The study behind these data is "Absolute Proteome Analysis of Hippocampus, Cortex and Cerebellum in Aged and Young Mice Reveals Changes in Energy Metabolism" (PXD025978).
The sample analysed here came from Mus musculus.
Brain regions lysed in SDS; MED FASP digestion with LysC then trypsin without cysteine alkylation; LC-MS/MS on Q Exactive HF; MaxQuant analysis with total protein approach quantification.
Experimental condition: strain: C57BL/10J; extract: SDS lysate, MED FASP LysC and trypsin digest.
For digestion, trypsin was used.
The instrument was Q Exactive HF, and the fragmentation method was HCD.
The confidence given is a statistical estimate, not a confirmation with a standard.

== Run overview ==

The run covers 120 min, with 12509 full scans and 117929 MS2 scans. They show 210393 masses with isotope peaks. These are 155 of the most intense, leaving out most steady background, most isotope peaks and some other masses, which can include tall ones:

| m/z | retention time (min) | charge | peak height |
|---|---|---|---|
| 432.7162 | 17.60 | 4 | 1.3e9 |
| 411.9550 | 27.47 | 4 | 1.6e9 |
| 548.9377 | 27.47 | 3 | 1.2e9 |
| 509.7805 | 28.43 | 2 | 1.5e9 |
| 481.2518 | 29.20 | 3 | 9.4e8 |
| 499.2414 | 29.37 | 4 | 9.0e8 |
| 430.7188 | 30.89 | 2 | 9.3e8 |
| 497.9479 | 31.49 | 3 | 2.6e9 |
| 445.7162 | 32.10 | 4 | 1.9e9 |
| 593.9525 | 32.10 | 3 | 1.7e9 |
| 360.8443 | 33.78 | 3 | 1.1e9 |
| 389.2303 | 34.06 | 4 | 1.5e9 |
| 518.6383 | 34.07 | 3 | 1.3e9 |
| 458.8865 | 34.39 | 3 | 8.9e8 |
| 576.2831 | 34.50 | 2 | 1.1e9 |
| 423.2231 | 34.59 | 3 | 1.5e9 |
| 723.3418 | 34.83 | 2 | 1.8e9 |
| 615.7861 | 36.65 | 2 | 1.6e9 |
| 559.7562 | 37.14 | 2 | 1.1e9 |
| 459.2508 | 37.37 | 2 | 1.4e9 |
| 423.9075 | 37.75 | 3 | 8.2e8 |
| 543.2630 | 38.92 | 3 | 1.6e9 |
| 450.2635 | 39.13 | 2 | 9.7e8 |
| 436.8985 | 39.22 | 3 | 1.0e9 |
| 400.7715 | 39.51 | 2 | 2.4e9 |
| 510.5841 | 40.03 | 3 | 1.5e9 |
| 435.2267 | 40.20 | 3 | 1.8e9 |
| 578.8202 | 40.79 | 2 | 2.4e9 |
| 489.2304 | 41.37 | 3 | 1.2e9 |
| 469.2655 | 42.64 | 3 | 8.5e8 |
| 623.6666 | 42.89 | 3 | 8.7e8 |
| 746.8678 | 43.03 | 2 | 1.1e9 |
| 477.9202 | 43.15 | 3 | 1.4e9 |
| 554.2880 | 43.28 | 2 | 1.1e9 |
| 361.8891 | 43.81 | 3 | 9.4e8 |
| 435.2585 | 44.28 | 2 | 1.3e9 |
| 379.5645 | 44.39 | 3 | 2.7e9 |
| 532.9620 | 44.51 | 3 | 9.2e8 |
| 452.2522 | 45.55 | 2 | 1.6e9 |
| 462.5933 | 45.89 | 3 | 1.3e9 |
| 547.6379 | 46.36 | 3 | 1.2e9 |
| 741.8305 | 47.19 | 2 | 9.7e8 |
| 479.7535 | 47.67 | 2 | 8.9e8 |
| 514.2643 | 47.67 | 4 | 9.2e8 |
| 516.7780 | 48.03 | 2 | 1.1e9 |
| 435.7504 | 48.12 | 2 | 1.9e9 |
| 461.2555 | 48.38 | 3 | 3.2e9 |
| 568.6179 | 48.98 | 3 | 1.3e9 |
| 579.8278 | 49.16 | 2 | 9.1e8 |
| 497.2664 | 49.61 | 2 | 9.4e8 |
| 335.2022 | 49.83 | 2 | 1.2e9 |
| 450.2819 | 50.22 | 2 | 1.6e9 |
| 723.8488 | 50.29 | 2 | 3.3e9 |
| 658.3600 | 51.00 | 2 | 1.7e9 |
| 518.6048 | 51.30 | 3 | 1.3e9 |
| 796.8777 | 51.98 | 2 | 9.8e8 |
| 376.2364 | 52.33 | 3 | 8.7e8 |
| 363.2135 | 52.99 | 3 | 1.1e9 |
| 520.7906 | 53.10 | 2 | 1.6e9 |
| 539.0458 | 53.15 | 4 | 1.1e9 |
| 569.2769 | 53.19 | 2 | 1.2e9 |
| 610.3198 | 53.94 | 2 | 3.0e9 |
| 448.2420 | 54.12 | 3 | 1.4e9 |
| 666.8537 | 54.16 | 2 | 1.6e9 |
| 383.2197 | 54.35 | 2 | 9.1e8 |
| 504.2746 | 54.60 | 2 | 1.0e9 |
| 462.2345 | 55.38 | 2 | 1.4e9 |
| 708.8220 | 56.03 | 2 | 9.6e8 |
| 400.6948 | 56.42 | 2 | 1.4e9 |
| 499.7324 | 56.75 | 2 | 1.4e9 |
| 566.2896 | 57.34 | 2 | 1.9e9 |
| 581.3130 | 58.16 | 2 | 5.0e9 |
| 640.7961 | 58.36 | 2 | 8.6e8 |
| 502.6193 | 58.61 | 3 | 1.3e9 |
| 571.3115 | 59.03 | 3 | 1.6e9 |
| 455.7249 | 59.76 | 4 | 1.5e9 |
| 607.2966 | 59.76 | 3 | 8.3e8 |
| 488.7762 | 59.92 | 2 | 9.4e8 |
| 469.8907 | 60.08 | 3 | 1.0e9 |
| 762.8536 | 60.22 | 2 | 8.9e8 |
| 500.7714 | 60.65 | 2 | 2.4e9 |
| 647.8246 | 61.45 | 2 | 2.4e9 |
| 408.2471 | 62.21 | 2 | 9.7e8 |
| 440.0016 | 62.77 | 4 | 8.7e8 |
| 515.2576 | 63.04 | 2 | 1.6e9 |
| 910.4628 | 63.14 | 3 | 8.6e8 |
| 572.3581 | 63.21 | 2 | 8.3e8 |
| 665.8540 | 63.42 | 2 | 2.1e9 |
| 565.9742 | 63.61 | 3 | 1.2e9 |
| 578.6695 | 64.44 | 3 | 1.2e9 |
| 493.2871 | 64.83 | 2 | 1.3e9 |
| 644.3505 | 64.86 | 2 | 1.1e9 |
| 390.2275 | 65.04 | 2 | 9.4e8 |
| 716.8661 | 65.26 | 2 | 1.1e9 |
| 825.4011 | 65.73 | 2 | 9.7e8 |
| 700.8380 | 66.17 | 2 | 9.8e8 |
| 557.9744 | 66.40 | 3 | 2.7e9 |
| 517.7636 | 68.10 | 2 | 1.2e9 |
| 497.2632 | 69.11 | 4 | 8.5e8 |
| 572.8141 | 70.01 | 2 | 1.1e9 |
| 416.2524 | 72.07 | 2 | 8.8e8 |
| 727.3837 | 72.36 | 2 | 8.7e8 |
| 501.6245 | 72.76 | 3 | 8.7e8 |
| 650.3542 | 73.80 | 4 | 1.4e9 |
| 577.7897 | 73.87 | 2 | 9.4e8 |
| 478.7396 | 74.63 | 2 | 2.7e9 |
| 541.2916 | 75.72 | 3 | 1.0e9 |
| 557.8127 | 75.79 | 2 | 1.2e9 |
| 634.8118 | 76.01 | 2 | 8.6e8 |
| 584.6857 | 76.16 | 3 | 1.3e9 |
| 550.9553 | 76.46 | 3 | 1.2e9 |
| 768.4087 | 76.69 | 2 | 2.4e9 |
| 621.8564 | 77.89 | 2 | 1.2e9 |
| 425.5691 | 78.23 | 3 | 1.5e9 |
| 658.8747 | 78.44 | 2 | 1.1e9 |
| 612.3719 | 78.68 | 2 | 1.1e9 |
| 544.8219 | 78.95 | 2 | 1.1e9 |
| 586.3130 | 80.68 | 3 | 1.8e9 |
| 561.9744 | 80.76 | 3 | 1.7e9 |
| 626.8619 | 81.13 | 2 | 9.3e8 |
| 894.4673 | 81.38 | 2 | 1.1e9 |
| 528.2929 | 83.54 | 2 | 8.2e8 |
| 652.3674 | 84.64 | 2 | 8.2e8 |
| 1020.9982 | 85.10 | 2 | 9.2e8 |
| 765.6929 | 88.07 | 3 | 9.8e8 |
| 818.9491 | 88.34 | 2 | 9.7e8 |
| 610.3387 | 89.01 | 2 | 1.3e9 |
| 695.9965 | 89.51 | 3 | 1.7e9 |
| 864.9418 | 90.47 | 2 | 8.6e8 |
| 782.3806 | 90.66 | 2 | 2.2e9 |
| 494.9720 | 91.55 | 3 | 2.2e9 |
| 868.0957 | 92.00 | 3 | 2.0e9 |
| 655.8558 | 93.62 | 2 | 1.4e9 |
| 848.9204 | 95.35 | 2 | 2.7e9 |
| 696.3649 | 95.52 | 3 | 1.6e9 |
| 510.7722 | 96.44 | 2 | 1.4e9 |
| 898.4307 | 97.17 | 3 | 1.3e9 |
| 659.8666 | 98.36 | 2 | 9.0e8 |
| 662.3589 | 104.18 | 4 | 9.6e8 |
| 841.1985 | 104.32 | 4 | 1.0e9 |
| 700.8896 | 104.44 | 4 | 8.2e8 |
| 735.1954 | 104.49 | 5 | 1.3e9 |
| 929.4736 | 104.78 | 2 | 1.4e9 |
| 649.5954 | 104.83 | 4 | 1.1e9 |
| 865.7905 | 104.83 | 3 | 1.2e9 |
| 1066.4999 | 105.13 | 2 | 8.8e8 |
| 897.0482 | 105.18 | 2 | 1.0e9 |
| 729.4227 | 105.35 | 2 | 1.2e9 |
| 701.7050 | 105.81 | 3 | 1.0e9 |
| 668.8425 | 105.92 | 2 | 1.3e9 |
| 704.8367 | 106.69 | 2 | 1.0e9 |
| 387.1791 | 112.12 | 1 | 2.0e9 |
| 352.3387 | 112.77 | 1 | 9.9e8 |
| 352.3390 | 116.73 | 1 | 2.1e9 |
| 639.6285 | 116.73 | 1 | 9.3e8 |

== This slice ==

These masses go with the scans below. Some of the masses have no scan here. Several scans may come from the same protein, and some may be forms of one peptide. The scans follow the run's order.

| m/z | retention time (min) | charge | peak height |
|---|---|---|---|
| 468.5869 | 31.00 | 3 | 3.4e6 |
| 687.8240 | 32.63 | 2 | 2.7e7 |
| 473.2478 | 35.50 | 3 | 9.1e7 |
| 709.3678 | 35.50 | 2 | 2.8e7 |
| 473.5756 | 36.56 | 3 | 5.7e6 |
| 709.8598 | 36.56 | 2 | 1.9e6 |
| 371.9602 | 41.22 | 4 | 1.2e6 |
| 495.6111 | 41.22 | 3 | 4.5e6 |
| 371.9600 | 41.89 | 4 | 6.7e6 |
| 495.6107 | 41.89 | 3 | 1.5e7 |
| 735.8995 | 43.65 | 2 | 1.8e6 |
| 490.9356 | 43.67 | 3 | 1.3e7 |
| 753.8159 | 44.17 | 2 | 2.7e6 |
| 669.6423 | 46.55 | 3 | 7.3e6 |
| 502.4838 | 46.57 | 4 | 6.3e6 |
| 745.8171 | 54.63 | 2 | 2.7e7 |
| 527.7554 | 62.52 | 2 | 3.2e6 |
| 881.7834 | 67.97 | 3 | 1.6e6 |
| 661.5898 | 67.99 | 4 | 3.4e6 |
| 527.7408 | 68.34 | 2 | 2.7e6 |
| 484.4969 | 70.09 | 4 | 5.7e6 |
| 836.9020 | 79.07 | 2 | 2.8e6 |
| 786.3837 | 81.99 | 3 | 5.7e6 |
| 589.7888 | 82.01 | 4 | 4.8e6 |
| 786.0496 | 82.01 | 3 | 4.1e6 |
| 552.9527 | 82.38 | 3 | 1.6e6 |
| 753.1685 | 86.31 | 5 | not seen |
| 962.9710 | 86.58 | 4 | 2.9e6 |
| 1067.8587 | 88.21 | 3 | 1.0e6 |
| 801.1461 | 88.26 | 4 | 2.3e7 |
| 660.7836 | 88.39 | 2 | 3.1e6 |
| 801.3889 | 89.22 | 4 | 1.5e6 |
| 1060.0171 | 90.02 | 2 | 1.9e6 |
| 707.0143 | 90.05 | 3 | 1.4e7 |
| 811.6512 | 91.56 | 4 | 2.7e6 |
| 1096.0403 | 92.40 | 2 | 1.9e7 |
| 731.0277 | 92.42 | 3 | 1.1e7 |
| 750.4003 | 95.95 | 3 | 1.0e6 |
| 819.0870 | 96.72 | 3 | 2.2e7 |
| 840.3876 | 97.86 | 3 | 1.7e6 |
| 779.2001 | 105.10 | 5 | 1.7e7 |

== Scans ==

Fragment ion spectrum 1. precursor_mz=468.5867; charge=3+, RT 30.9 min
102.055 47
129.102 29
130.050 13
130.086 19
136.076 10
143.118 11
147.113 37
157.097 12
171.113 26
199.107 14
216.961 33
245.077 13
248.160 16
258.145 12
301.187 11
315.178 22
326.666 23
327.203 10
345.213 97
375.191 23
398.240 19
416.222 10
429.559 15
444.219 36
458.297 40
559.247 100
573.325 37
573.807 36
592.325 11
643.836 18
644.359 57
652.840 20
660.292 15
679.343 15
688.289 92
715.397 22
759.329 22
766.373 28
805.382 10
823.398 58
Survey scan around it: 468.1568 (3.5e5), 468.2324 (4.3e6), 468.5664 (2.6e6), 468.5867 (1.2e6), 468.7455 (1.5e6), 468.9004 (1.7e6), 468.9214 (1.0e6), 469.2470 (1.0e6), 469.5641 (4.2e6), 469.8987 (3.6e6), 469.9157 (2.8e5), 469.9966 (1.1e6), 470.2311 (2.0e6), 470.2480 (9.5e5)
Peptide: VGTPTRPCPPPPGK
Certainty: fairly confident
Source protein: Epidermal growth factor receptor substrate 15 (Eps15, P42567)
Identified fragments: y_1 (147.113), y_11++ (573.807), a_2 (129.102), y_13++ (652.840), y_4 (398.240), y_1-NH3 (130.086), y_13-H2O++ (643.836), b_3 (258.145), b_2 (157.097), y_3 (301.187)

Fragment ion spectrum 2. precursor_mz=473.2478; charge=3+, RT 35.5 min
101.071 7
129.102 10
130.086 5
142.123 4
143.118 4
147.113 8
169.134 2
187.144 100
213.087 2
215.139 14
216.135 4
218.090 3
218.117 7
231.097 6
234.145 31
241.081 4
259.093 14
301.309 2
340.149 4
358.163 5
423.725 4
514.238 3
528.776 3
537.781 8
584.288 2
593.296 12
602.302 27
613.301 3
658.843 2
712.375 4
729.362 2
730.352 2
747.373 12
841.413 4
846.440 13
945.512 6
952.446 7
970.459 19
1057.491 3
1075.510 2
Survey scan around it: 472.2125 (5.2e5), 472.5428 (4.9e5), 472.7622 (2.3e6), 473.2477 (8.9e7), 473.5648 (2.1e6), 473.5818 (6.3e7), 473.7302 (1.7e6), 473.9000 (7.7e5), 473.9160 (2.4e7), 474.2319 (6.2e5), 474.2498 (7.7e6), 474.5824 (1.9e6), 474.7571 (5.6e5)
Peptide: TIEEVVGRANDSK
Certainty: confident
Source protein: Aldehyde dehydrogenase, mitochondrial (Aldh2, P47738)
Identified fragments: a_2 (187.144), y_2 (234.145), y_11++ (602.302), internal EE (259.093), b_2 (215.139), y_8 (846.440), y_7 (747.373), y_11-H2O++ (593.296), y_1-H2O (129.102), y_10++ (537.781), y_1 (147.113), y_9 (945.512), internal EE-CO (231.097), y_1-NH3 (130.086), internal EEV (358.163), y_2-H2O (216.135), y_8++ (423.725), internal EE-H2O (241.081), internal EEV-H2O (340.149), y_10-H2O++ (528.776), y_7-NH3 (730.352), y_12++ (658.843), y_7-H2O (729.362), b_11-NH3++ (584.288)

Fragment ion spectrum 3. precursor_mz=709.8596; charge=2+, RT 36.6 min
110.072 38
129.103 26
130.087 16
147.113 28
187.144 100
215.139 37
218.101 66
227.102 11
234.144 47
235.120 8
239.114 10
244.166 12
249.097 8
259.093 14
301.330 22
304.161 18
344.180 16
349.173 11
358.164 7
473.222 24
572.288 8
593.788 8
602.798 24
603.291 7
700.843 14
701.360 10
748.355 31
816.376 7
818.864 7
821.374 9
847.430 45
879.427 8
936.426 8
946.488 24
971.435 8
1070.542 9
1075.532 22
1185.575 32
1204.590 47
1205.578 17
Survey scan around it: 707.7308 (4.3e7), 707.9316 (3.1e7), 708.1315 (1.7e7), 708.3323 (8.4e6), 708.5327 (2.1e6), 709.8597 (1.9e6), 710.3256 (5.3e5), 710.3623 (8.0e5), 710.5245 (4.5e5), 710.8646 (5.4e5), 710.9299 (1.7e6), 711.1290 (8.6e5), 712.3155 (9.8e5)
Relative to scan 2, the neutral mass is about 0.98 Da heavier. Recurring here: that scan's b_2, y_1 and y_2. Moved by the same mass, divided by the ion's charge: scan 2's y_7 to 748.355, y_8 to 847.430, y_9 to 946.488, y_11++ to 602.798.
Peptide: TIEEVVGRAN[Deamidated]DSK
Certainty: fairly confident
Source protein: Aldehyde dehydrogenase, mitochondrial (Aldh2, P47738)
Identified fragments: a_2 (187.144), y_11 (1204.590), y_2 (234.144), y_8 (847.430), b_2 (215.139), b_11 (1185.575), y_7 (748.355), y_1 (147.113), y_1-H2O (129.103), y_11++ (602.798), y_9 (946.488), b_4 (473.222), y_10 (1075.532), y_1-NH3 (130.087), b_3 (344.180), internal EE (259.093), parent-H2O++ (700.843), y_3 (349.173), b_10 (1070.542), y_11-H2O++ (593.788), b_5 (572.288)

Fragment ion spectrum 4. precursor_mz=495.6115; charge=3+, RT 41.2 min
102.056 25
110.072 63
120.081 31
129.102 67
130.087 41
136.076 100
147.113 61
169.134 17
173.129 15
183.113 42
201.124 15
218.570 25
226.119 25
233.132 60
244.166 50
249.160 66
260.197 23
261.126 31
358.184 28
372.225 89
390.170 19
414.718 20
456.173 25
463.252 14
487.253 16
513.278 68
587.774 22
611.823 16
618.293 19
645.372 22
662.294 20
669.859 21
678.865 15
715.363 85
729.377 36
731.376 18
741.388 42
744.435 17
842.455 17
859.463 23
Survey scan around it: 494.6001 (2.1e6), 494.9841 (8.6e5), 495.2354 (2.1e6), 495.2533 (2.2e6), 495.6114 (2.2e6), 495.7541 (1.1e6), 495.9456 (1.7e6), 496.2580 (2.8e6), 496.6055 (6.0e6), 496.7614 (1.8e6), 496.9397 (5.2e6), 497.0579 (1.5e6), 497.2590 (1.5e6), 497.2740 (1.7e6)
Peptide: REGLGLDVERVNK
Certainty: fairly confident
Source protein: NF-kappa-B-repressing factor (Nkrf, Q8BY02)
Identified fragments: b_5 (513.278), y_1-H2O (129.102), y_1 (147.113), b_7 (741.388), y_1-NH3 (130.087), immonium E (102.056), y_7 (859.463), y_5 (645.372), b_12++ (669.859), y_6 (744.435)
Another precursor seems to contribute: M[Oxidation]LEIDPQK [z=2] - b_2 (261.126), y_3 (372.225), b_3 (390.170), y_4 (487.253), y_6 (729.377)

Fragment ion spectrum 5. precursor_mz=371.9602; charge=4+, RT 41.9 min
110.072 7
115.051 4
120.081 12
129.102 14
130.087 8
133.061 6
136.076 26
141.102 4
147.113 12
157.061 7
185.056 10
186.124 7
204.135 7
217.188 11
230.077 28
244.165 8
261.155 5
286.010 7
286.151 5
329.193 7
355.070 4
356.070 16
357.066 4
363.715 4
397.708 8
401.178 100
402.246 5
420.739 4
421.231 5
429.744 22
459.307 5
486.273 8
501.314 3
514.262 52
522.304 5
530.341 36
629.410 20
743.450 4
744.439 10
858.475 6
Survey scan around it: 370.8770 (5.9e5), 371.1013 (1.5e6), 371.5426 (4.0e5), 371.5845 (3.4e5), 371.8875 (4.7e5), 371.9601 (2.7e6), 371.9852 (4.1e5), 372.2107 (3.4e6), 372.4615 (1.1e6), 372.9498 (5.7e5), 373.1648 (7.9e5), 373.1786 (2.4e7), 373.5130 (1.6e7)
Peptide: REGLGLDVERVNK
Certainty: fairly confident
Source protein: NF-kappa-B-repressing factor (Nkrf, Q8BY02)
Identified fragments: y_1-H2O (129.102), y_1 (147.113), y_6 (744.439), y_1-NH3 (130.087), b_2 (286.151), y_2 (261.155), y_7-H2O++ (421.231), y_6-H2O++ (363.715)

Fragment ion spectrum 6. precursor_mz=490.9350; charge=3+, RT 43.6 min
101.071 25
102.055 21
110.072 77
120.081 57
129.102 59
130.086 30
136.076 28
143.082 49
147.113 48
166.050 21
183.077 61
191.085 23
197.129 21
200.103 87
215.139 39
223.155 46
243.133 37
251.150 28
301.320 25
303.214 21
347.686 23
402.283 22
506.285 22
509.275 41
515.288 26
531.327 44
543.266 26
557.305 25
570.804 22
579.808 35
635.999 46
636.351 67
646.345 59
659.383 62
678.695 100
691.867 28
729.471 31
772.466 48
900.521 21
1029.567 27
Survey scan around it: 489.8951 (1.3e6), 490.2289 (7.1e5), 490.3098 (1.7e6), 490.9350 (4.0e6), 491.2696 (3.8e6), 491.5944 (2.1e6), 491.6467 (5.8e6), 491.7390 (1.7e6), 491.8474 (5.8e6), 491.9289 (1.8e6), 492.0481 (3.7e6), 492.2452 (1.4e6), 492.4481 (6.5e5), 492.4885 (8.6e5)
Peptide: AQLEEQLQEVRK
Certainty: confident
Source protein: Epidermal growth factor receptor substrate 15 (Eps15, P42567)
Identified fragments: b_2 (200.103), y_10++ (636.351), y_5 (659.383), b_2-NH3 (183.077), y_1-H2O (129.102), y_1 (147.113), y_6 (772.466), y_4 (531.327), internal LE-CO (215.139), internal LE (243.133), y_9++ (579.808), y_1-NH3 (130.086), y_11-NH3++ (691.867), y_8 (1029.567), y_8++ (515.288), immonium Q (101.071), y_9-H2O++ (570.804), y_8-H2O++ (506.285), y_3 (402.283), immonium E (102.055), y_7 (900.521), y_2 (303.214)

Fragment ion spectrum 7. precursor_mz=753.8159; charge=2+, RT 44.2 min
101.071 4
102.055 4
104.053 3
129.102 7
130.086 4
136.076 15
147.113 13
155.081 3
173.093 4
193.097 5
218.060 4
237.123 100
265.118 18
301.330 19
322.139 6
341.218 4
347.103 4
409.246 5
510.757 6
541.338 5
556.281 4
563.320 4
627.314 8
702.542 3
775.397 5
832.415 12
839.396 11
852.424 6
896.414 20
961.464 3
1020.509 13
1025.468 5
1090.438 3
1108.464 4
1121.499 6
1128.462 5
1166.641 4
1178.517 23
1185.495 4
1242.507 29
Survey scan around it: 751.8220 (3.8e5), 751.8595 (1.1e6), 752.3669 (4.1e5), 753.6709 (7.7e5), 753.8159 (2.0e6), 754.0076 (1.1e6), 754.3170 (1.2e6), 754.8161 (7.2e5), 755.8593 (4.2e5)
Peptide: TYGGCEGPDAM[Oxidation]YVK
Certainty: confident
Source protein: Elongin-C (Eloc, P83940)
Identified fragments: a_2 (237.123), y_12 (1242.507), y_12-CH4SO (1178.517), y_8 (896.414), b_2 (265.118), immonium Y (136.076), y_1 (147.113), y_8-CH4SO (832.415), y_7 (839.396), y_5 (627.314), y_1-H2O (129.102), y_11-CH4SO (1121.499), b_3 (322.139), y_10 (1128.462), y_9 (1025.468), y_7-CH4SO (775.397), y_3 (409.246), internal GGCE (347.103), immonium E (102.055), y_1-NH3 (130.086), y_11 (1185.495), y_4 (556.281), internal GGC (218.060), y_5-CH4SO (563.320), y_9-CH4SO (961.464), immonium M (104.053), internal GP (155.081)

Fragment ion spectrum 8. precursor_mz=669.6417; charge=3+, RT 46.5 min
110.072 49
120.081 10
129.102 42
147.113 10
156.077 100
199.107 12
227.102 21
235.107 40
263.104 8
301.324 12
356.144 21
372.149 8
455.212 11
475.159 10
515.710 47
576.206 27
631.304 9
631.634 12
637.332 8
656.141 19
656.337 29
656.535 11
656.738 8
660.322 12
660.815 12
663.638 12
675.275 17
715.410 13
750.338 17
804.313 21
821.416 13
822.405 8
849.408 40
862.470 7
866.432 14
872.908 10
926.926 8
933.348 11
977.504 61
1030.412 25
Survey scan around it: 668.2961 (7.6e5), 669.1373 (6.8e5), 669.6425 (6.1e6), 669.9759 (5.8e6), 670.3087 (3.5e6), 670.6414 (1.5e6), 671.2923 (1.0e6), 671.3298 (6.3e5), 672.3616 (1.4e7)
Peptide: DFTTREVKPEEVTCSEH
Certainty: confident
Source protein: Mitochondrial import inner membrane translocase subunit Tim9 (Timm9, Q9WV98)
Identified fragments: y_1 (156.077), b_8 (977.504), immonium H (110.072), y_9++ (515.710), a_2 (235.107), b_7 (849.408), y_5 (576.206), y_9 (1030.412), internal PEE (356.144), y_7 (804.313), internal PE (227.102), y_6 (675.275), b_6 (750.338), a_7 (821.416), internal PE-CO (199.107), parent-H2O+++ (663.638), y_8 (933.348), internal PEEV (455.212), immonium F (120.081), y_4 (475.159), y_15++ (872.908), y_3 (372.149), b_2 (263.104)

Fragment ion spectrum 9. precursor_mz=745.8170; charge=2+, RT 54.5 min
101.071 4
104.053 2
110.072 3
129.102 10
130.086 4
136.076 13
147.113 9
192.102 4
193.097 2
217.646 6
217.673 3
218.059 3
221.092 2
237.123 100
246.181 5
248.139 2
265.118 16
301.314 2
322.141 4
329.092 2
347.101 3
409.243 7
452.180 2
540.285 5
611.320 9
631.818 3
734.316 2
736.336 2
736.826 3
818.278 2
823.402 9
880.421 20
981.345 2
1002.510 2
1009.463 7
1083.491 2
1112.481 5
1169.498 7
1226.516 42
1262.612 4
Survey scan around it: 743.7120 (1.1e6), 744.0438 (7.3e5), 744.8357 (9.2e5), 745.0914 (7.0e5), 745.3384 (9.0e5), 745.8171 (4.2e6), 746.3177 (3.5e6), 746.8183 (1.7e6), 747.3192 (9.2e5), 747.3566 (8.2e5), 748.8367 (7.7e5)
Compared with scan 7, the neutral mass is about 16.00 Da lighter. Recurring here: scan 7's b_2, b_3, y_1 and y_3. Shifted by that mass: that scan's y_4 to 540.285, y_5 to 611.320, y_7 to 823.402, y_8 to 880.421, y_9 to 1009.463.
Peptide: TYGGCEGPDAMYVK
Certainty: confident
Source protein: Elongin-C (Eloc, P83940)
Identified fragments: a_2 (237.123), y_12 (1226.516), y_8 (880.421), b_2 (265.118), immonium Y (136.076), y_1-H2O (129.102), y_1 (147.113), y_7 (823.402), y_5 (611.320), y_11 (1169.498), y_3 (409.243), y_9 (1009.463), y_4 (540.285), y_10 (1112.481), y_2 (246.181), b_3 (322.141), y_1-NH3 (130.086), internal GGC (218.059), internal GGCE (347.101), immonium M (104.053), internal YG-CO (193.097), internal YG (221.092)

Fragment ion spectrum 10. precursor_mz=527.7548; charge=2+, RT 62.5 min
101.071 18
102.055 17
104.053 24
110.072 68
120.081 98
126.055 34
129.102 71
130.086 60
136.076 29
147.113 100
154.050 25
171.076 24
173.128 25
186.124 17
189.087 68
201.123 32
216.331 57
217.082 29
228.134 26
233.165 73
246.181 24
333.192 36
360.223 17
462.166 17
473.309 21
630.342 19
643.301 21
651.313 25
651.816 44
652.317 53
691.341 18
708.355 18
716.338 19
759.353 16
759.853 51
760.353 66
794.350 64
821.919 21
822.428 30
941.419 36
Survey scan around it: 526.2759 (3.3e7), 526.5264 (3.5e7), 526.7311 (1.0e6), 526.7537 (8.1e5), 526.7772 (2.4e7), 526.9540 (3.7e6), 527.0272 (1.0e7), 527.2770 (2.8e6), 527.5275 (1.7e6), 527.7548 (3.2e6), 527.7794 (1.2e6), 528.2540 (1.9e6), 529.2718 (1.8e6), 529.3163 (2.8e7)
Peptide: IFCSEAAWK
Certainty: confident
Source protein: Very long-chain specific acyl-CoA dehydrogenase, mitochondrial (Acadvl, P50544)
Identified fragments: y_1 (147.113), immonium F (120.081), a_2 (233.165), y_1-H2O (129.102), y_7 (794.350), y_1-NH3 (130.086), y_8 (941.419), y_2 (333.192), y_6 (691.341), immonium E (102.055)

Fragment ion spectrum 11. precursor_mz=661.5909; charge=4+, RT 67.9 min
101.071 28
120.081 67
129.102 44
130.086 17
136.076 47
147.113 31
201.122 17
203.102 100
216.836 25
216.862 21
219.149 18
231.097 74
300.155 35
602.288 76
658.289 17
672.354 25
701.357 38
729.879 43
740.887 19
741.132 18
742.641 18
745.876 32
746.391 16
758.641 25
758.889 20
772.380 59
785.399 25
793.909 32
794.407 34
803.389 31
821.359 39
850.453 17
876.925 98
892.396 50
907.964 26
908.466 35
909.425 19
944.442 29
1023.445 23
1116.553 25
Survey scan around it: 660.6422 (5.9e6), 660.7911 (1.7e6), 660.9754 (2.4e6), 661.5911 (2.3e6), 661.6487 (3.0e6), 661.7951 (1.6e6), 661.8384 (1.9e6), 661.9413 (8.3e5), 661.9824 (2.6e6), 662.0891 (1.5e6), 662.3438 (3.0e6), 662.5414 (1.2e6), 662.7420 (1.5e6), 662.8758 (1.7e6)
Peptide: QRTSEVQDLQDEVQRESINLQK
Certainty: fairly confident
Source protein: Epidermal growth factor receptor substrate 15 (Eps15, P42567)
Identified fragments: b_5 (602.288), y_1-H2O (129.102), y_12++ (729.879), b_6 (701.357), y_15++ M+1 (908.466), y_13++ M+1 (794.407), y_13++ (793.909), y_1 (147.113), b_8 (944.442), a_1 (101.071), y_15++ (907.964), y_13-NH3++ (785.399), y_14++ (850.453), y_1-NH3 (130.086)

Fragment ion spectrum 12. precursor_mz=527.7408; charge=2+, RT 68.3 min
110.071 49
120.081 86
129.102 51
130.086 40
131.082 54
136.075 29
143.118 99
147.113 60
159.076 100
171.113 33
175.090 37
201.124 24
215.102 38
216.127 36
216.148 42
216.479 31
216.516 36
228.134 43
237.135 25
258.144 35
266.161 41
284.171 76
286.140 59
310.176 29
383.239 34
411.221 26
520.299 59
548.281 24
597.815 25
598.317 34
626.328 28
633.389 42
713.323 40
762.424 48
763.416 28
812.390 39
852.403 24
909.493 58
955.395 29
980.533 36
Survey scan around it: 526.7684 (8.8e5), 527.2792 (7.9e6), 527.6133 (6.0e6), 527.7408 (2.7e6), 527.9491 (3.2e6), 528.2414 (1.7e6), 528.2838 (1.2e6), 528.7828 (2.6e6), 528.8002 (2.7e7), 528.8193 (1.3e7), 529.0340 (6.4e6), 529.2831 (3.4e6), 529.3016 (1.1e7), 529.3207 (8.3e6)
Peptide: VCMYFTYK
Certainty: confident
Source protein: Elongin-C (Eloc, P83940)
Identified fragments: immonium F (120.081), y_1 (147.113), y_1-H2O (129.102), y_1-NH3 (130.086), a_2 (175.090), y_2 (310.176), immonium Y (136.075), y_7 (955.395), y_3 (411.221), y_6 (852.403)
Another precursor seems to contribute: GGLSAVDAFEIHVHK [z=3] - b_3 (228.134), y_2 (284.171), y_3 (383.239), y_4 (520.299), y_6 (762.424), y_7 (909.493), y_8 (980.533)

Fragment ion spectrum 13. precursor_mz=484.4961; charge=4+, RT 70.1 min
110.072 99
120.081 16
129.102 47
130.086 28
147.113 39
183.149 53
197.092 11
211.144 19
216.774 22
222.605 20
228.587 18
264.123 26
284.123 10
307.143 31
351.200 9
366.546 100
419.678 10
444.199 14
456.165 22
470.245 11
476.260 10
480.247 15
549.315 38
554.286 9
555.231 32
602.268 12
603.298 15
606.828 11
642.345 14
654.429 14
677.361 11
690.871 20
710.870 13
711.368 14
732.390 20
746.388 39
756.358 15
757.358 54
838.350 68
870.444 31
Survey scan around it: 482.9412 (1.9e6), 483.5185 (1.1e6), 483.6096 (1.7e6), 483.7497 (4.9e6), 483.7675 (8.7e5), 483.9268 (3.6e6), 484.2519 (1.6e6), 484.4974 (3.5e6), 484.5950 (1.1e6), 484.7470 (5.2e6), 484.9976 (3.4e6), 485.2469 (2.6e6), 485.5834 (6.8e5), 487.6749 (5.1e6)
Peptide: no peptide assigned

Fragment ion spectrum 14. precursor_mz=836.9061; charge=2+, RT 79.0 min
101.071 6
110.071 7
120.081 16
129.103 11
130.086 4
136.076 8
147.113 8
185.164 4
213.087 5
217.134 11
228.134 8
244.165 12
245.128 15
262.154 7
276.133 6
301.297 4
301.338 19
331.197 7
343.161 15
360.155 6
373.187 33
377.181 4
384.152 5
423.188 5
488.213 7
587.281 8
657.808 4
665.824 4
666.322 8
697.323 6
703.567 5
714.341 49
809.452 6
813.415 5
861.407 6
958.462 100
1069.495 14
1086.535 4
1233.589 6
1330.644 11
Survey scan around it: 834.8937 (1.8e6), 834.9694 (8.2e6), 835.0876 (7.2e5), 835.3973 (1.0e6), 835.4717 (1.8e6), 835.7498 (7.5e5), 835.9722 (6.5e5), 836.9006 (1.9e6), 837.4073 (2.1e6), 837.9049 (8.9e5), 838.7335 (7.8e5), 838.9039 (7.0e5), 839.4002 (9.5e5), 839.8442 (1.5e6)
Peptide: LNDPFQPFPGNDSPK
Certainty: fairly confident
Source protein: Epidermal growth factor receptor substrate 15 (Eps15, P42567)
Identified fragments: y_9 (958.462), y_7 (714.341), internal PFQ (373.187), immonium F (120.081), b_3 (343.161), internal PF (245.128), y_10-NH3 (1069.495), y_2 (244.165), internal PF-CO (217.134), y_12 (1330.644), y_1-H2O (129.103), b_2 (228.134), y_1 (147.113), b_5 (587.281), internal DPFQ (488.213), y_3 (331.197), internal DPF (360.155), y_8 (861.407), b_6-H2O (697.323), immonium Q (101.071), y_11 (1233.589), internal FQ (276.133), b_4-NH3 (423.188), internal PGND (384.152), internal DP (213.087), y_1-NH3 (130.086), y_12++ (665.824)

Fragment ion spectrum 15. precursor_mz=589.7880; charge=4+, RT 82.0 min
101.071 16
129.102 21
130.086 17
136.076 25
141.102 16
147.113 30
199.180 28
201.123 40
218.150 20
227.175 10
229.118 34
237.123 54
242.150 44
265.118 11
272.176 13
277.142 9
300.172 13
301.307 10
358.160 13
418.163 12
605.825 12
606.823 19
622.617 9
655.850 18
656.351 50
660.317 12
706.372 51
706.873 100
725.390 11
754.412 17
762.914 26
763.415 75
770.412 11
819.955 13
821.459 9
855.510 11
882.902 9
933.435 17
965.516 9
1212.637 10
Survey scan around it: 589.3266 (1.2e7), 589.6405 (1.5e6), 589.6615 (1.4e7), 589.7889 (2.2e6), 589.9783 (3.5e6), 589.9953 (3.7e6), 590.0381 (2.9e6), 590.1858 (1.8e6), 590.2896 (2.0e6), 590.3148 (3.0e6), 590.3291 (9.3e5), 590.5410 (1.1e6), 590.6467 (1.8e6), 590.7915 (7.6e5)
Peptide: TYILTCEHDVLRDDGIMYAK
Certainty: fairly confident
Source protein: Neutral cholesterol ester hydrolase 1 (Nceh1, Q8BLF1)
Identified fragments: a_2 (237.123), y_2-NH3 (201.123), y_1 (147.113), immonium Y (136.076), y_1-H2O (129.102), y_2 (218.150), y_16++ (933.435), y_1-NH3 (130.086), y_17+++ (660.317), b_2 (265.118), y_16+++ (622.617), y_15++ (882.902)

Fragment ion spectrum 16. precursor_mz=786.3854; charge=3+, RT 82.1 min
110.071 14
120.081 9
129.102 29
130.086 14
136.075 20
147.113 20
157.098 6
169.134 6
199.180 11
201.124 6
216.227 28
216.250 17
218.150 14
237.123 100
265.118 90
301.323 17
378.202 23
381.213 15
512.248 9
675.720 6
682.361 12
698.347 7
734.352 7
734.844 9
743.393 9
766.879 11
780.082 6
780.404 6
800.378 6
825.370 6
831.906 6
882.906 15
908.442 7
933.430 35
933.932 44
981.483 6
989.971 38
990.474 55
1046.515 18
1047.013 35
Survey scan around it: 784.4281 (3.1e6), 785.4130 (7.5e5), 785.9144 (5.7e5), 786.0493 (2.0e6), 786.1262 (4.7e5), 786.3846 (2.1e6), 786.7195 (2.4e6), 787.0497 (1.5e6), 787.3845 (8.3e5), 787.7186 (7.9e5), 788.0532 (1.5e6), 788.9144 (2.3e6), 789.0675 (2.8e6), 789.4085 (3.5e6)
Peptide: TYILTCEHDVLRDDGIMYAK via the M+1 peak
Certainty: confident
Source protein: Neutral cholesterol ester hydrolase 1 (Nceh1, Q8BLF1)
Identified fragments: a_2 (237.123), b_2 (265.118), y_17++ M+1 (990.474), y_16++ M+1 (933.932), y_17++ (989.971), y_18++ M+1 (1047.013), y_16++ (933.430), y_1-H2O (129.102), b_3 (378.202), immonium Y (136.075), y_1 (147.113), y_18++ (1046.515), y_15++ (882.906), y_3 (381.213), y_1-NH3 (130.086), y_2 (218.150), immonium H (110.071), y_6 (682.361), y_13++ (766.879), y_4 (512.248), y_12++ (698.347), y_2-NH3 (201.124)

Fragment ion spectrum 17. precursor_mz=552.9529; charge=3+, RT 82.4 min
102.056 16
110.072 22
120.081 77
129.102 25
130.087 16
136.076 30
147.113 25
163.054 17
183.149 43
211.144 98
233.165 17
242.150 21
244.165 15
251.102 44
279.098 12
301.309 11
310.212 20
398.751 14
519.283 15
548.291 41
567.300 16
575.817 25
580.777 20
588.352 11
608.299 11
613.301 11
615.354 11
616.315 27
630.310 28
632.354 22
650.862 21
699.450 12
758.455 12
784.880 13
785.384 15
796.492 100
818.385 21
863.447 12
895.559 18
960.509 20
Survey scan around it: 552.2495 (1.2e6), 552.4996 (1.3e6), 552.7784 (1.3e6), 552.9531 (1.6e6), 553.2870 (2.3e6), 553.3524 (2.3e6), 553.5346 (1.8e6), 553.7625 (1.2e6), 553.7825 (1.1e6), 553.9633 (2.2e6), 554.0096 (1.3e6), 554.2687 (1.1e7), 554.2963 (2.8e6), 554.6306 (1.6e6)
Peptide: QQVQELLGELDEQK
Certainty: tentative
Source protein: Epidermal growth factor receptor substrate 15 (Eps15, P42567), if the peptide is right
Identified fragments: y_1-H2O (129.102), y_1 (147.113), y_7 (818.385), immonium E (102.056), y_1-NH3 (130.087), b_5 (613.301)

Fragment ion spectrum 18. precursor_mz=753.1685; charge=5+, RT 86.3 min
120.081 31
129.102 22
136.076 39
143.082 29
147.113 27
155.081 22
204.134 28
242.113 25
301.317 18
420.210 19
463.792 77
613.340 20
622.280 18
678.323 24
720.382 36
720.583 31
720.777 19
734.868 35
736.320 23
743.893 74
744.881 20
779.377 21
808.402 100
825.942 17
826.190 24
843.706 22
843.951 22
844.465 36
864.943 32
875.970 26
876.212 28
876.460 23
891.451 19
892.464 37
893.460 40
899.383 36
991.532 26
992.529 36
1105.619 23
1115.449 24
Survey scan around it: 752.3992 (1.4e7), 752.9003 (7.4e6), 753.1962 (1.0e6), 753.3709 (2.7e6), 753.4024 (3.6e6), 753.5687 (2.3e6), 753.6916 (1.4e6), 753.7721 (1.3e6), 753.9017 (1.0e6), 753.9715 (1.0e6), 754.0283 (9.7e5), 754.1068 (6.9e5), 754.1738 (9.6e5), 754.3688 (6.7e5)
Peptide: AAATSAVPAPNHQPEVFCNQIFINNEWHDAVSRK
Certainty: tentative
Source protein: Aldehyde dehydrogenase, mitochondrial (Aldh2, P47738), if the peptide is right
Identified fragments: y_13++ (808.402), y_12++ (734.868), y_14++ (864.943), immonium F (120.081), b_2 (143.082), y_1 (147.113), y_11++ (678.323), y_1-H2O (129.102)

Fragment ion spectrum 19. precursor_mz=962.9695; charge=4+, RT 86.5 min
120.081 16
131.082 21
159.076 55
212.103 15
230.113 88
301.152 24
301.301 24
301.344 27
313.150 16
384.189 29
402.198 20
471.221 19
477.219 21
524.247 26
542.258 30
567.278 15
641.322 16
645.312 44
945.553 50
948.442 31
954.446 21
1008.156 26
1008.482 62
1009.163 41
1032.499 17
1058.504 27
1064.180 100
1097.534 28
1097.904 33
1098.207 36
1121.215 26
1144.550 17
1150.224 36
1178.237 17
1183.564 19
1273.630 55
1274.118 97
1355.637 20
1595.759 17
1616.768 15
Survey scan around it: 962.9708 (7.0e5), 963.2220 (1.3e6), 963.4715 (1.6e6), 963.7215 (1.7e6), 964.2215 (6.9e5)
Peptide: SAAATSAVPAPNHQPEVFCNQIFINNEWHDAVSRK
Certainty: tentative
Source protein: Aldehyde dehydrogenase, mitochondrial (Aldh2, P47738), if the peptide is right
Identified fragments: y_27+++ (1064.180), b_3 (230.113), y_25+++ M+1 (1008.482), y_21++ (1273.630), b_2 (159.076), internal PAPNHQ (645.312), b_7-H2O (542.258), b_5-H2O (384.189), y_25+++ (1008.156), b_4 (301.152), a_2 (131.082), internal PNHQ (477.219), y_11 (1355.637), b_5 (402.198), y_31+++ (1183.564), b_6-H2O (471.221), y_27++ (1595.759), immonium F (120.081), b_8-H2O (641.322), b_3-H2O (212.103)

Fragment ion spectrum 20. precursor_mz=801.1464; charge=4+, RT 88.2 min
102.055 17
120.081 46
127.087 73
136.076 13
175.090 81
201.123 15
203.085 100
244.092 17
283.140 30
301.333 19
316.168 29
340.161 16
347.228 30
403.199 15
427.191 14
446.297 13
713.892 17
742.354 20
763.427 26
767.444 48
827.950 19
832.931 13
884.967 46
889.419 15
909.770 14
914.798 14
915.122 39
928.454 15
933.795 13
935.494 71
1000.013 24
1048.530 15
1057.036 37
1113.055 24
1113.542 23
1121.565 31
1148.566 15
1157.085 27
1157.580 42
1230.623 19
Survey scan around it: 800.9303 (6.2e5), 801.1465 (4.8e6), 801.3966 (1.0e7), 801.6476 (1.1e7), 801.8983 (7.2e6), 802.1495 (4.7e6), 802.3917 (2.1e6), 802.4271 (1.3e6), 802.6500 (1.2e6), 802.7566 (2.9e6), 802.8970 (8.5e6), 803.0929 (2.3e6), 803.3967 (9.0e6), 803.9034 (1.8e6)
Peptide: AMLSGPGQFAENETNEVNFREIPSHVLSK
Certainty: confident
Source protein: Elongin-C (Eloc, P83940)
Identified fragments: b_2 (203.085), a_2 (175.090), y_16++ (935.494), y_7 (767.444), immonium F (120.081), y_15++ (884.967), y_20++ M+1 (1157.580), y_18++ (1057.036), y_19++ (1121.565), internal PGQ (283.140), y_3 (347.228), b_3 (316.168), y_20++ (1157.085), y_13++ (763.427), y_19-NH3++ (1113.055), y_17++ (1000.013), b_8 (742.354), y_21++ (1230.623), y_14++ (827.950), immonium E (102.055), internal EN (244.092), y_12++ (713.892), internal GPGQ (340.161), y_18-NH3++ (1048.530), y_20-NH3++ (1148.566), b_9 (889.419), internal LS (201.123), b_4 (403.199), y_24+++ (914.798), y_4 (446.297), y_25+++ (933.795)

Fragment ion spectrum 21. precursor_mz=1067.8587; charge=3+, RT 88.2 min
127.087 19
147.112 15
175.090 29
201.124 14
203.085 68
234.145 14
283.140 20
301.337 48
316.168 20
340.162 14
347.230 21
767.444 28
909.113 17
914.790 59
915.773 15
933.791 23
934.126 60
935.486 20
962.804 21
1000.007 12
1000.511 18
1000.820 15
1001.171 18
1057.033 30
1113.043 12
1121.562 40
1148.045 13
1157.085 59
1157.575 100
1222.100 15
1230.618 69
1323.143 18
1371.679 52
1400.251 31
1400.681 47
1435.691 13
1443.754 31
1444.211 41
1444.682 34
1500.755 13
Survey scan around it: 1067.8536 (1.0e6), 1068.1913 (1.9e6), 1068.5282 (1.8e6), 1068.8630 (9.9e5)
The same neutral mass as scan 20, in a different charge state and at about the same time. The peaks in common include that scan's y_3, y_7, y_16++, y_17++, y_18++, y_19++, y_20++ and y_21++.
Peptide: AMLSGPGQFAENETNEVNFREIPSHVLSK
Certainty: confident
Source protein: Elongin-C (Eloc, P83940)
Identified fragments: y_21++ (1230.618), b_2 (203.085), y_20++ (1157.085), y_24++ (1371.679), y_19++ (1121.562), y_18++ (1057.033), a_2 (175.090), y_7 (767.444), y_26+++ (962.804), y_3 (347.230), y_16++ (935.486), b_3 (316.168), internal PGQ (283.140), y_23++ (1323.143), y_17++ M+1 (1000.511), y_1 (147.112), y_21-NH3++ (1222.100), internal GPGQ (340.162), y_2 (234.145), internal LS (201.124), y_17++ (1000.007), y_19-NH3++ (1113.043)

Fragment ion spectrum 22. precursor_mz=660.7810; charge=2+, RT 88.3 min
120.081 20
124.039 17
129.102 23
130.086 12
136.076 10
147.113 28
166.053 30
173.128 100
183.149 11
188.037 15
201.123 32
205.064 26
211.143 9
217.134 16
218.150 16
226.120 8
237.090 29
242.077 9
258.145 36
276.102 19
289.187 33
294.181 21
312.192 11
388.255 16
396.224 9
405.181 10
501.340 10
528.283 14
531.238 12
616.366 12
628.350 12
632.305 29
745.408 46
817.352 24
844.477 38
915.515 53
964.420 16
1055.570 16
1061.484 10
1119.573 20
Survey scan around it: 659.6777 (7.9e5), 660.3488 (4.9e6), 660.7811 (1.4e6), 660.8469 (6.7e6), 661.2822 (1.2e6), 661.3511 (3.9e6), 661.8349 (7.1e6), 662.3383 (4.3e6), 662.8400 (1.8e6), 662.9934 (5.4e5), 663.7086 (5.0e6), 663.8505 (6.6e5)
Peptide: GSDPFASDCFFK
Certainty: fairly confident
Source protein: Epidermal growth factor receptor substrate 15 (Eps15, P42567)
Identified fragments: y_1 (147.113), y_7 (817.352), y_1-H2O (129.102), y_2 (294.181), immonium F (120.081), y_8 (964.420), y_9++ (531.238), y_1-NH3 (130.086), y_9 (1061.484), b_3-H2O (242.077)
Another precursor seems to contribute: SLGM[Oxidation]AVEDLVAAK [z=2] - b_2 (201.123), y_2 (218.150), b_3 (258.145), y_3 (289.187), y_4 (388.255), b_4 (405.181), y_5 (501.340), y_6 (616.366), y_7 (745.408), y_8 (844.477), y_9 (915.515), y_11 (1119.573)

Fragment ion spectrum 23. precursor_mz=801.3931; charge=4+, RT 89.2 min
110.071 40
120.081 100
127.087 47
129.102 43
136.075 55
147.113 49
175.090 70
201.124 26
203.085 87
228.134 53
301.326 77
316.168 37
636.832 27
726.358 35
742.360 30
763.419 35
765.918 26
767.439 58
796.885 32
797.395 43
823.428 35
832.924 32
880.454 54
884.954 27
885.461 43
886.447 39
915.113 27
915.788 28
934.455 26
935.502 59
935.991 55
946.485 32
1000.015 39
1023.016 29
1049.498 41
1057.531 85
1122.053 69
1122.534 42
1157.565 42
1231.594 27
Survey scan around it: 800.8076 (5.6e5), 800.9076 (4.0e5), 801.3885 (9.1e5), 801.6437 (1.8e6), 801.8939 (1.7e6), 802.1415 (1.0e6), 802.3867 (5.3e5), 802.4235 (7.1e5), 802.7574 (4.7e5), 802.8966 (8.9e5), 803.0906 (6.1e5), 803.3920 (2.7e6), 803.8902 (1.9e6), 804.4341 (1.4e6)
Relative to scan 20, the neutral mass is about 0.99 Da heavier. The peaks in common include scan 20's b_2, b_3, b_8, y_7, y_13++, y_15++, y_16++ and y_17++. Shifted by that mass, divided by the ion's charge: that scan's y_18++ to 1057.531, y_19++ to 1122.053, y_20++ to 1157.565, y_24+++ to 915.113.
Peptide: AMLSGPGQFAEN[Deamidated]ETNEVNFREIPSHVLSK
Certainty: tentative
Also possible: AMLSGPGQFAENETN[Deamidated]EVNFREIPSHVLSK (doubtful)
Source protein: Elongin-C (Eloc, P83940)
Identified fragments (best match): immonium F (120.081), b_2 (203.085), y_18++ (1057.531), a_2 (175.090), y_19++ (1122.053), y_16++ (935.502), y_7 (767.439), y_1 (147.113), y_15++ M+1 (885.461), y_1-H2O (129.102), y_20++ (1157.565), immonium H (110.071), y_17++ (1000.015), b_3 (316.168), y_13++ (763.419), parent-H2O++++ (796.885), b_8 (742.360), y_24+++ (915.113), y_15++ (884.954), internal LS (201.124)

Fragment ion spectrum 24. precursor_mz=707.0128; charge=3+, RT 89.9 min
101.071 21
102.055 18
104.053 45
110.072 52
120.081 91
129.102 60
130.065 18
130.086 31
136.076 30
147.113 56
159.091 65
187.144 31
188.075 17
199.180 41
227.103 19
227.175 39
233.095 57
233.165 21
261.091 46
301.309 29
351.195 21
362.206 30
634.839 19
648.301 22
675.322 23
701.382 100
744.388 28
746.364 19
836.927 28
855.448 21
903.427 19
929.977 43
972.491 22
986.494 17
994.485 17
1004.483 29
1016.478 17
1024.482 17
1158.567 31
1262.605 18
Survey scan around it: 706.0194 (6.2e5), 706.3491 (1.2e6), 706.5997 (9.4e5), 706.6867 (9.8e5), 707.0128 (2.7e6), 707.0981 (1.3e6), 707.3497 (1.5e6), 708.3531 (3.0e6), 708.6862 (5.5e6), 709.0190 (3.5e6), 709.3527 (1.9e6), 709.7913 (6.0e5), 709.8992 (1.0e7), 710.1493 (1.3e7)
Peptide: MEWWNRLVTSDPEINTK
Certainty: confident
Source protein: Nuclear migration protein nudC (Nudc, O35685)
Identified fragments: y_6 (701.382), immonium W (159.091), y_1-H2O (129.102), a_2 (233.095), y_1 (147.113), b_2 (261.091), immonium M (104.053), y_15++ (929.977), y_1-NH3 (130.086), y_3 (362.206), y_9 (1004.483), y_14++ (836.927), y_6++ (351.195), internal PE (227.103), immonium E (102.055), y_16++ (994.485), b_7 (1016.478)

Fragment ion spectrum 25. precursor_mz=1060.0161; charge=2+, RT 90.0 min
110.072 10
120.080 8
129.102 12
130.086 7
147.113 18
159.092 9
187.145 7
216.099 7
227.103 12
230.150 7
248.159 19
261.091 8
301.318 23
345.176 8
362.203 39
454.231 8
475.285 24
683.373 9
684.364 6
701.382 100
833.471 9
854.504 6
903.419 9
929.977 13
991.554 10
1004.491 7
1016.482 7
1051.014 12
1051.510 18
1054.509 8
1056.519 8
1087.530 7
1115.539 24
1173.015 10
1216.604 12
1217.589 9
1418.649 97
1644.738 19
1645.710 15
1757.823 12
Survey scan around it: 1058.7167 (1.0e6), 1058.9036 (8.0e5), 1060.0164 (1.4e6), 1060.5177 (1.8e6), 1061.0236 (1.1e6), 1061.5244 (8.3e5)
The same neutral mass as scan 24, in a different charge state and at about the same time. Recurring here: scan 24's b_2, b_7, y_1, y_3, y_6, y_9 and y_15++.
Peptide: MEWWNRLVTSDPEINTK
Certainty: confident
Source protein: Nuclear migration protein nudC (Nudc, O35685)
Identified fragments: y_6 (701.382), b_11 (1418.649), y_3 (362.203), b_8 (1115.539), y_4 (475.285), b_13 (1644.738), y_2 (248.159), parent-NH3++ (1051.510), y_1 (147.113), y_15++ (929.977), b_14 (1757.823), b_9 (1216.604), parent-H2O++ (1051.014), y_1-H2O (129.102), internal PE (227.103), immonium W (159.092), y_6-H2O (683.373), internal PEIN (454.231), b_2 (261.091), y_3-NH3 (345.176), y_9 (1004.491), y_1-NH3 (130.086), y_2-H2O (230.150), b_7 (1016.482), internal NT (216.099), y_6-NH3 (684.364)

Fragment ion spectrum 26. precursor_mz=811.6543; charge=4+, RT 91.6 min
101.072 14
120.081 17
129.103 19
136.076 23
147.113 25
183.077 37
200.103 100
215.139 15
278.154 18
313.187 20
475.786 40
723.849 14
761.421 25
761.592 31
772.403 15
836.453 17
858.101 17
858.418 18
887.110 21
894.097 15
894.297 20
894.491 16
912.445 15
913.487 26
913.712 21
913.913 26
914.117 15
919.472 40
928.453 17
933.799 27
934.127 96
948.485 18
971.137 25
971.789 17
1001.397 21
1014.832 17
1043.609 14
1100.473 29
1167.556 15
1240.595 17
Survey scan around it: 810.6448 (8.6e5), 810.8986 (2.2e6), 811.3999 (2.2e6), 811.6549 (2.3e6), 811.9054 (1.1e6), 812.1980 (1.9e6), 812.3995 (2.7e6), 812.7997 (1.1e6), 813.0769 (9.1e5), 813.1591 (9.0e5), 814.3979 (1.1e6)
Peptide: AQLEPLQQHLQESQQEISSMQMRLEMK via the M+3 peak
Certainty: tentative
Source protein: Epidermal growth factor receptor substrate 15 (Eps15, P42567), if the peptide is right
Identified fragments: b_2 (200.103), y_23+++ M+1 (934.127), b_2-NH3 (183.077), y_23+++ (933.799), y_1 (147.113), b_3 (313.187), y_1-H2O (129.103), y_2 (278.154), y_10 (1240.595), immonium Q (101.072)

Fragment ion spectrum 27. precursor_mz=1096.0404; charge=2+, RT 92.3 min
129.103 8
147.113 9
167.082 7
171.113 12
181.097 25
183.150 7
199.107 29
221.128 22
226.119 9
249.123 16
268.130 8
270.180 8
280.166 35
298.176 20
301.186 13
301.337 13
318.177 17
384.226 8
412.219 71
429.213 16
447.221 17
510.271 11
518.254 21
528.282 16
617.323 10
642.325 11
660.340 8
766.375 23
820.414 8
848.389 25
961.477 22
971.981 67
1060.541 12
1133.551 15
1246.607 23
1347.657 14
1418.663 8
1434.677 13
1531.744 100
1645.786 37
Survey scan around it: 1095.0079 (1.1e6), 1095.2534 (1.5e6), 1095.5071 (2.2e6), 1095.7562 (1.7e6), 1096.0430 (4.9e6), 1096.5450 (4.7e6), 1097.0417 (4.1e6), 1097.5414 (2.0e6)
Peptide: TFPTVNPSTGEVICQVAEGNK
Certainty: confident
Source protein: Aldehyde dehydrogenase, mitochondrial (Aldh2, P47738)
Identified fragments: y_15 (1531.744), internal PTVN (412.219), y_19++ (971.981), y_16 (1645.786), internal PTV-H2O (280.166), internal PT (199.107), internal PT-H2O (181.097), y_8 (848.389), y_12 (1246.607), y_15++ (766.375), a_2 (221.128), y_9 (961.477), y_5 (518.254), internal PTV (298.176), y_3 (318.177), b_4 (447.221), b_5-H2O (528.282), b_4-H2O (429.213), b_2 (249.123), y_13 (1347.657), y_14 (1434.677), y_10 (1060.541), internal VA (171.113), b_6-H2O (642.325), y_6 (617.323), y_1 (147.113), b_6 (660.340), y_1-H2O (129.103)

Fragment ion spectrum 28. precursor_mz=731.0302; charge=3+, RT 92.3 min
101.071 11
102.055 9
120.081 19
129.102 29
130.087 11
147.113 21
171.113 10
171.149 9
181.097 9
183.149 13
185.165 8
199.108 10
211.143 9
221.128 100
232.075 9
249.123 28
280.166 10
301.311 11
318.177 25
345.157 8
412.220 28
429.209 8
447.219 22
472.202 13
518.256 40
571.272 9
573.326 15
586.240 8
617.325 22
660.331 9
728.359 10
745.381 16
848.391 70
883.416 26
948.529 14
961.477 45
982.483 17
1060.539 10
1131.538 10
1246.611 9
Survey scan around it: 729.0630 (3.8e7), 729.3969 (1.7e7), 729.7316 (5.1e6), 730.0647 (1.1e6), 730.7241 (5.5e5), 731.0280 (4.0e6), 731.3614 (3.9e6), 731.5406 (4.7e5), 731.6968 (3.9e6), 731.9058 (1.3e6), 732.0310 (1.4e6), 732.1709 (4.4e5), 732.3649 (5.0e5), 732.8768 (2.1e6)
Same neutral mass as scan 27, at another charge and at about the same time. The peaks in common include scan 27's y_1, y_3, y_5, y_6, y_8, y_9, y_10 and y_12.
Peptide: TFPTVNPSTGEVICQVAEGNK
Certainty: confident
Source protein: Aldehyde dehydrogenase, mitochondrial (Aldh2, P47738)
Identified fragments: a_2 (221.128), y_8 (848.391), y_9 (961.477), y_5 (518.256), y_1-H2O (129.102), b_2 (249.123), internal PTVN (412.220), y_3 (318.177), b_4 (447.219), y_6 (617.325), y_1 (147.113), immonium F (120.081), y_7 (745.381), internal PSTGE (472.202), immonium Q (101.071), y_1-NH3 (130.087), internal PT (199.108), y_7-NH3 (728.359), b_11 (1131.538), internal VA (171.113), y_10 (1060.539), b_6 (660.331), immonium E (102.055), internal CQ (232.075), y_12 (1246.611), internal PSTGEV (571.272), internal PT-H2O (181.097), b_4-H2O (429.209), internal ICQ (345.157)

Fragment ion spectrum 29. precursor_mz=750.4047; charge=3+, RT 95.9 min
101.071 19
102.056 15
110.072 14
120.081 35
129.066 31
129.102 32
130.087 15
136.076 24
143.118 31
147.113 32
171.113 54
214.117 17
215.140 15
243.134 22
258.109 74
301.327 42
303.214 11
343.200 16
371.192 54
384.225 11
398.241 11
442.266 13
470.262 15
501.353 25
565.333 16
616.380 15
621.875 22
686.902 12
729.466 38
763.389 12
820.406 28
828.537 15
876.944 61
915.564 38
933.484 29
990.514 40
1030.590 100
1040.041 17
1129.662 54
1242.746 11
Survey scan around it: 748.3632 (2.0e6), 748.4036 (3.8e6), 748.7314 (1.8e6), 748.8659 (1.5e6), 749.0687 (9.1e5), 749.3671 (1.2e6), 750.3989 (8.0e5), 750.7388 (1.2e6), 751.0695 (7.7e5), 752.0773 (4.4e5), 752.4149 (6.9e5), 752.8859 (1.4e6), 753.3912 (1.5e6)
Peptide: VAVNILNNGRFGMAATLAGTMK
Certainty: fairly confident
Source protein: Very long-chain specific acyl-CoA dehydrogenase, mitochondrial (Acadvl, P50544)
Identified fragments: y_17++ (876.944), b_2 (171.113), y_19++ (990.514), immonium F (120.081), y_1-H2O (129.102), y_1 (147.113), a_2 (143.118), y_18++ (933.484), y_16++ (820.406), y_20++ (1040.041), internal TLAG (343.200), y_1-NH3 (130.087), y_15++ (763.389), internal AVNI (398.241), b_4 (384.225)

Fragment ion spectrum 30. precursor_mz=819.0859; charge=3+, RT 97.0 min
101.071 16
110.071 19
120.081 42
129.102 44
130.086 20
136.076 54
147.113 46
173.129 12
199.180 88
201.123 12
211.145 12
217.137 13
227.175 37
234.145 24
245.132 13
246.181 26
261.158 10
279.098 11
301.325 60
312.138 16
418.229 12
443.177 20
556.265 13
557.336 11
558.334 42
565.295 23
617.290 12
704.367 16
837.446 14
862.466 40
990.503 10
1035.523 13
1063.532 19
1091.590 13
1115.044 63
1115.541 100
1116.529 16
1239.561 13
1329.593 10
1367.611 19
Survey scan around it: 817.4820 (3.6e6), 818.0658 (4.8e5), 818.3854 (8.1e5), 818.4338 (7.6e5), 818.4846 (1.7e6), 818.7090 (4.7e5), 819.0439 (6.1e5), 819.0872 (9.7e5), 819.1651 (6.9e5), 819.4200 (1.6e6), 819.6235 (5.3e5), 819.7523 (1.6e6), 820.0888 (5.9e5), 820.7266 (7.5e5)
Peptide: LLCGGGAAADRGYFIQPTVFGDVK
Certainty: fairly confident
Source protein: Aldehyde dehydrogenase, mitochondrial (Aldh2, P47738)
Identified fragments: y_22++ M+1 (1115.541), a_2 (199.180), y_22++ (1115.044), immonium Y (136.076), y_1 (147.113), y_1-H2O (129.102), immonium F (120.081), y_8 (862.466), b_2 (227.175), y_2 (246.181), y_5 (565.295), y_1-NH3 (130.086), y_21++ (1063.532), immonium Q (101.071), internal TV-CO (173.129), y_4 (418.229), internal TV (201.123), internal PTVFGD (617.290), internal FI (261.158)

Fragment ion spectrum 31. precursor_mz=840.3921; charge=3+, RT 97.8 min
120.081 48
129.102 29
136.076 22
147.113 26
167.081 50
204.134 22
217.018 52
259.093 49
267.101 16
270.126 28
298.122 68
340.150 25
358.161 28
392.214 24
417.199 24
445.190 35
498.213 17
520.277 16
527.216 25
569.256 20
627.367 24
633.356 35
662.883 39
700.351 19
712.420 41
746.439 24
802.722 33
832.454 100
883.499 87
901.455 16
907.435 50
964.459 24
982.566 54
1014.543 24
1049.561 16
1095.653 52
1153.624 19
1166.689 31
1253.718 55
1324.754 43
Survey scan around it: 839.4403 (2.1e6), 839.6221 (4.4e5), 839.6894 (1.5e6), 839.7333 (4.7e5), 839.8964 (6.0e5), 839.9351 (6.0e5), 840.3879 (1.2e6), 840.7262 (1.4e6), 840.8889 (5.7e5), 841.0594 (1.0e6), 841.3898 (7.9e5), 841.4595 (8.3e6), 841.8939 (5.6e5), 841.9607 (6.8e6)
Peptide: none found

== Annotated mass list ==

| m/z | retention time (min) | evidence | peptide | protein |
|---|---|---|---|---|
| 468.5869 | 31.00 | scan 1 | VGTPTRPCPPPPGK | Eps15 |
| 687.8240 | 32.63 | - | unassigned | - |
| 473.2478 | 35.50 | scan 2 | TIEEVVGRANDSK | Aldh2 |
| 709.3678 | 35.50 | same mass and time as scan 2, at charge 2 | TIEEVVGRANDSK | Aldh2 |
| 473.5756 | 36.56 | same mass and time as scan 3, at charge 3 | TIEEVVGRAN[Deamidated]DSK | Aldh2 |
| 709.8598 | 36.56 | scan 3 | TIEEVVGRAN[Deamidated]DSK | Aldh2 |
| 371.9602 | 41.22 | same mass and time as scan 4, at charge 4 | REGLGLDVERVNK | Nkrf |
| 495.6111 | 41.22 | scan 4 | REGLGLDVERVNK | Nkrf |
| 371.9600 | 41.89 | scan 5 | REGLGLDVERVNK | Nkrf |
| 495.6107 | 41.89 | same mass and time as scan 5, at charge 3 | REGLGLDVERVNK | Nkrf |
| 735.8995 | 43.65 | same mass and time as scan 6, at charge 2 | AQLEEQLQEVRK | Eps15 |
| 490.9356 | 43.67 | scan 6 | AQLEEQLQEVRK | Eps15 |
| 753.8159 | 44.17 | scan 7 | TYGGCEGPDAM[Oxidation]YVK | Eloc |
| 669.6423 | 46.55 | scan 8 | DFTTREVKPEEVTCSEH | Timm9 |
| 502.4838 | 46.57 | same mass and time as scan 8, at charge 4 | DFTTREVKPEEVTCSEH | Timm9 |
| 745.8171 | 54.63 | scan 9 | TYGGCEGPDAMYVK | Eloc |
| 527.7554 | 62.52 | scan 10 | IFCSEAAWK | Acadvl |
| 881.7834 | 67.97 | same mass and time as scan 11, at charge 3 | QRTSEVQDLQDEVQRESINLQK | Eps15 |
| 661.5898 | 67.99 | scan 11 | QRTSEVQDLQDEVQRESINLQK | Eps15 |
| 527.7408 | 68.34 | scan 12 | VCMYFTYK | Eloc |
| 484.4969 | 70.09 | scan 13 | unassigned | - |
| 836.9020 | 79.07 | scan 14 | LNDPFQPFPGNDSPK | Eps15 |
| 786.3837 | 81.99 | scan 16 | TYILTCEHDVLRDDGIMYAK via the M+1 peak | Nceh1 |
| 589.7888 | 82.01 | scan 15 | TYILTCEHDVLRDDGIMYAK | Nceh1 |
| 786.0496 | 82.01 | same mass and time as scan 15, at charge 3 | TYILTCEHDVLRDDGIMYAK | Nceh1 |
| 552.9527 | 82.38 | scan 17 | QQVQELLGELDEQK (uncertain) | Eps15, if the peptide is right |
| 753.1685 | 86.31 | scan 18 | AAATSAVPAPNHQPEVFCNQIFINNEWHDAVSRK (uncertain) | Aldh2, if the peptide is right |
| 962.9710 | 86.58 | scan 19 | SAAATSAVPAPNHQPEVFCNQIFINNEWHDAVSRK (uncertain) | Aldh2, if the peptide is right |
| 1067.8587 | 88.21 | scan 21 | AMLSGPGQFAENETNEVNFREIPSHVLSK | Eloc |
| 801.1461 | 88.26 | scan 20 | AMLSGPGQFAENETNEVNFREIPSHVLSK | Eloc |
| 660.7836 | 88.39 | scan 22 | GSDPFASDCFFK | Eps15 |
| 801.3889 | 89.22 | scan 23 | AMLSGPGQFAEN[Deamidated]ETNEVNFREIPSHVLSK (site uncertain) | Eloc |
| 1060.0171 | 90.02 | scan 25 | MEWWNRLVTSDPEINTK | Nudc |
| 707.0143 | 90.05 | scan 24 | MEWWNRLVTSDPEINTK | Nudc |
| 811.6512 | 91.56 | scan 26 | AQLEPLQQHLQESQQEISSMQMRLEMK via the M+3 peak (uncertain) | Eps15, if the peptide is right |
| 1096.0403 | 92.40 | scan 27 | TFPTVNPSTGEVICQVAEGNK | Aldh2 |
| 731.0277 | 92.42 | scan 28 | TFPTVNPSTGEVICQVAEGNK | Aldh2 |
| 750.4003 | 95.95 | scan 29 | VAVNILNNGRFGMAATLAGTMK | Acadvl |
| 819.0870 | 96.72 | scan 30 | LLCGGGAAADRGYFIQPTVFGDVK | Aldh2 |
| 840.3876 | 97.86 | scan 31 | unassigned | - |
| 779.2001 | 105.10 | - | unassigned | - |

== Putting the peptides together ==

- Scans 1, 6, 11, 14 and 22: 5 peptides of Epidermal growth factor receptor substrate 15 (Eps15, P42567). These scans cover residues 365-386, 406-417, 649-660, 777-790 and 804-818 of its 897 residues. Scans 17 and 26 may belong here too.
- Scans 2, 3, 27, 28 and 30: 3 peptides of Aldehyde dehydrogenase, mitochondrial (Aldh2, P47738). These scans cover residues 55-75, 386-409 and 431-443 of its 519 residues. Scans 18 and 19 may belong here too.
- Scans 7, 9, 12, 20, 21 and 23: 3 peptides of Elongin-C (Eloc, P83940). These scans cover residues 7-20 and 44-80 of its 112 residues.
- Scans 10 and 29: 2 peptides of Very long-chain specific acyl-CoA dehydrogenase, mitochondrial (Acadvl, P50544). These scans cover residues 333-354 and 421-429 of its 656 residues.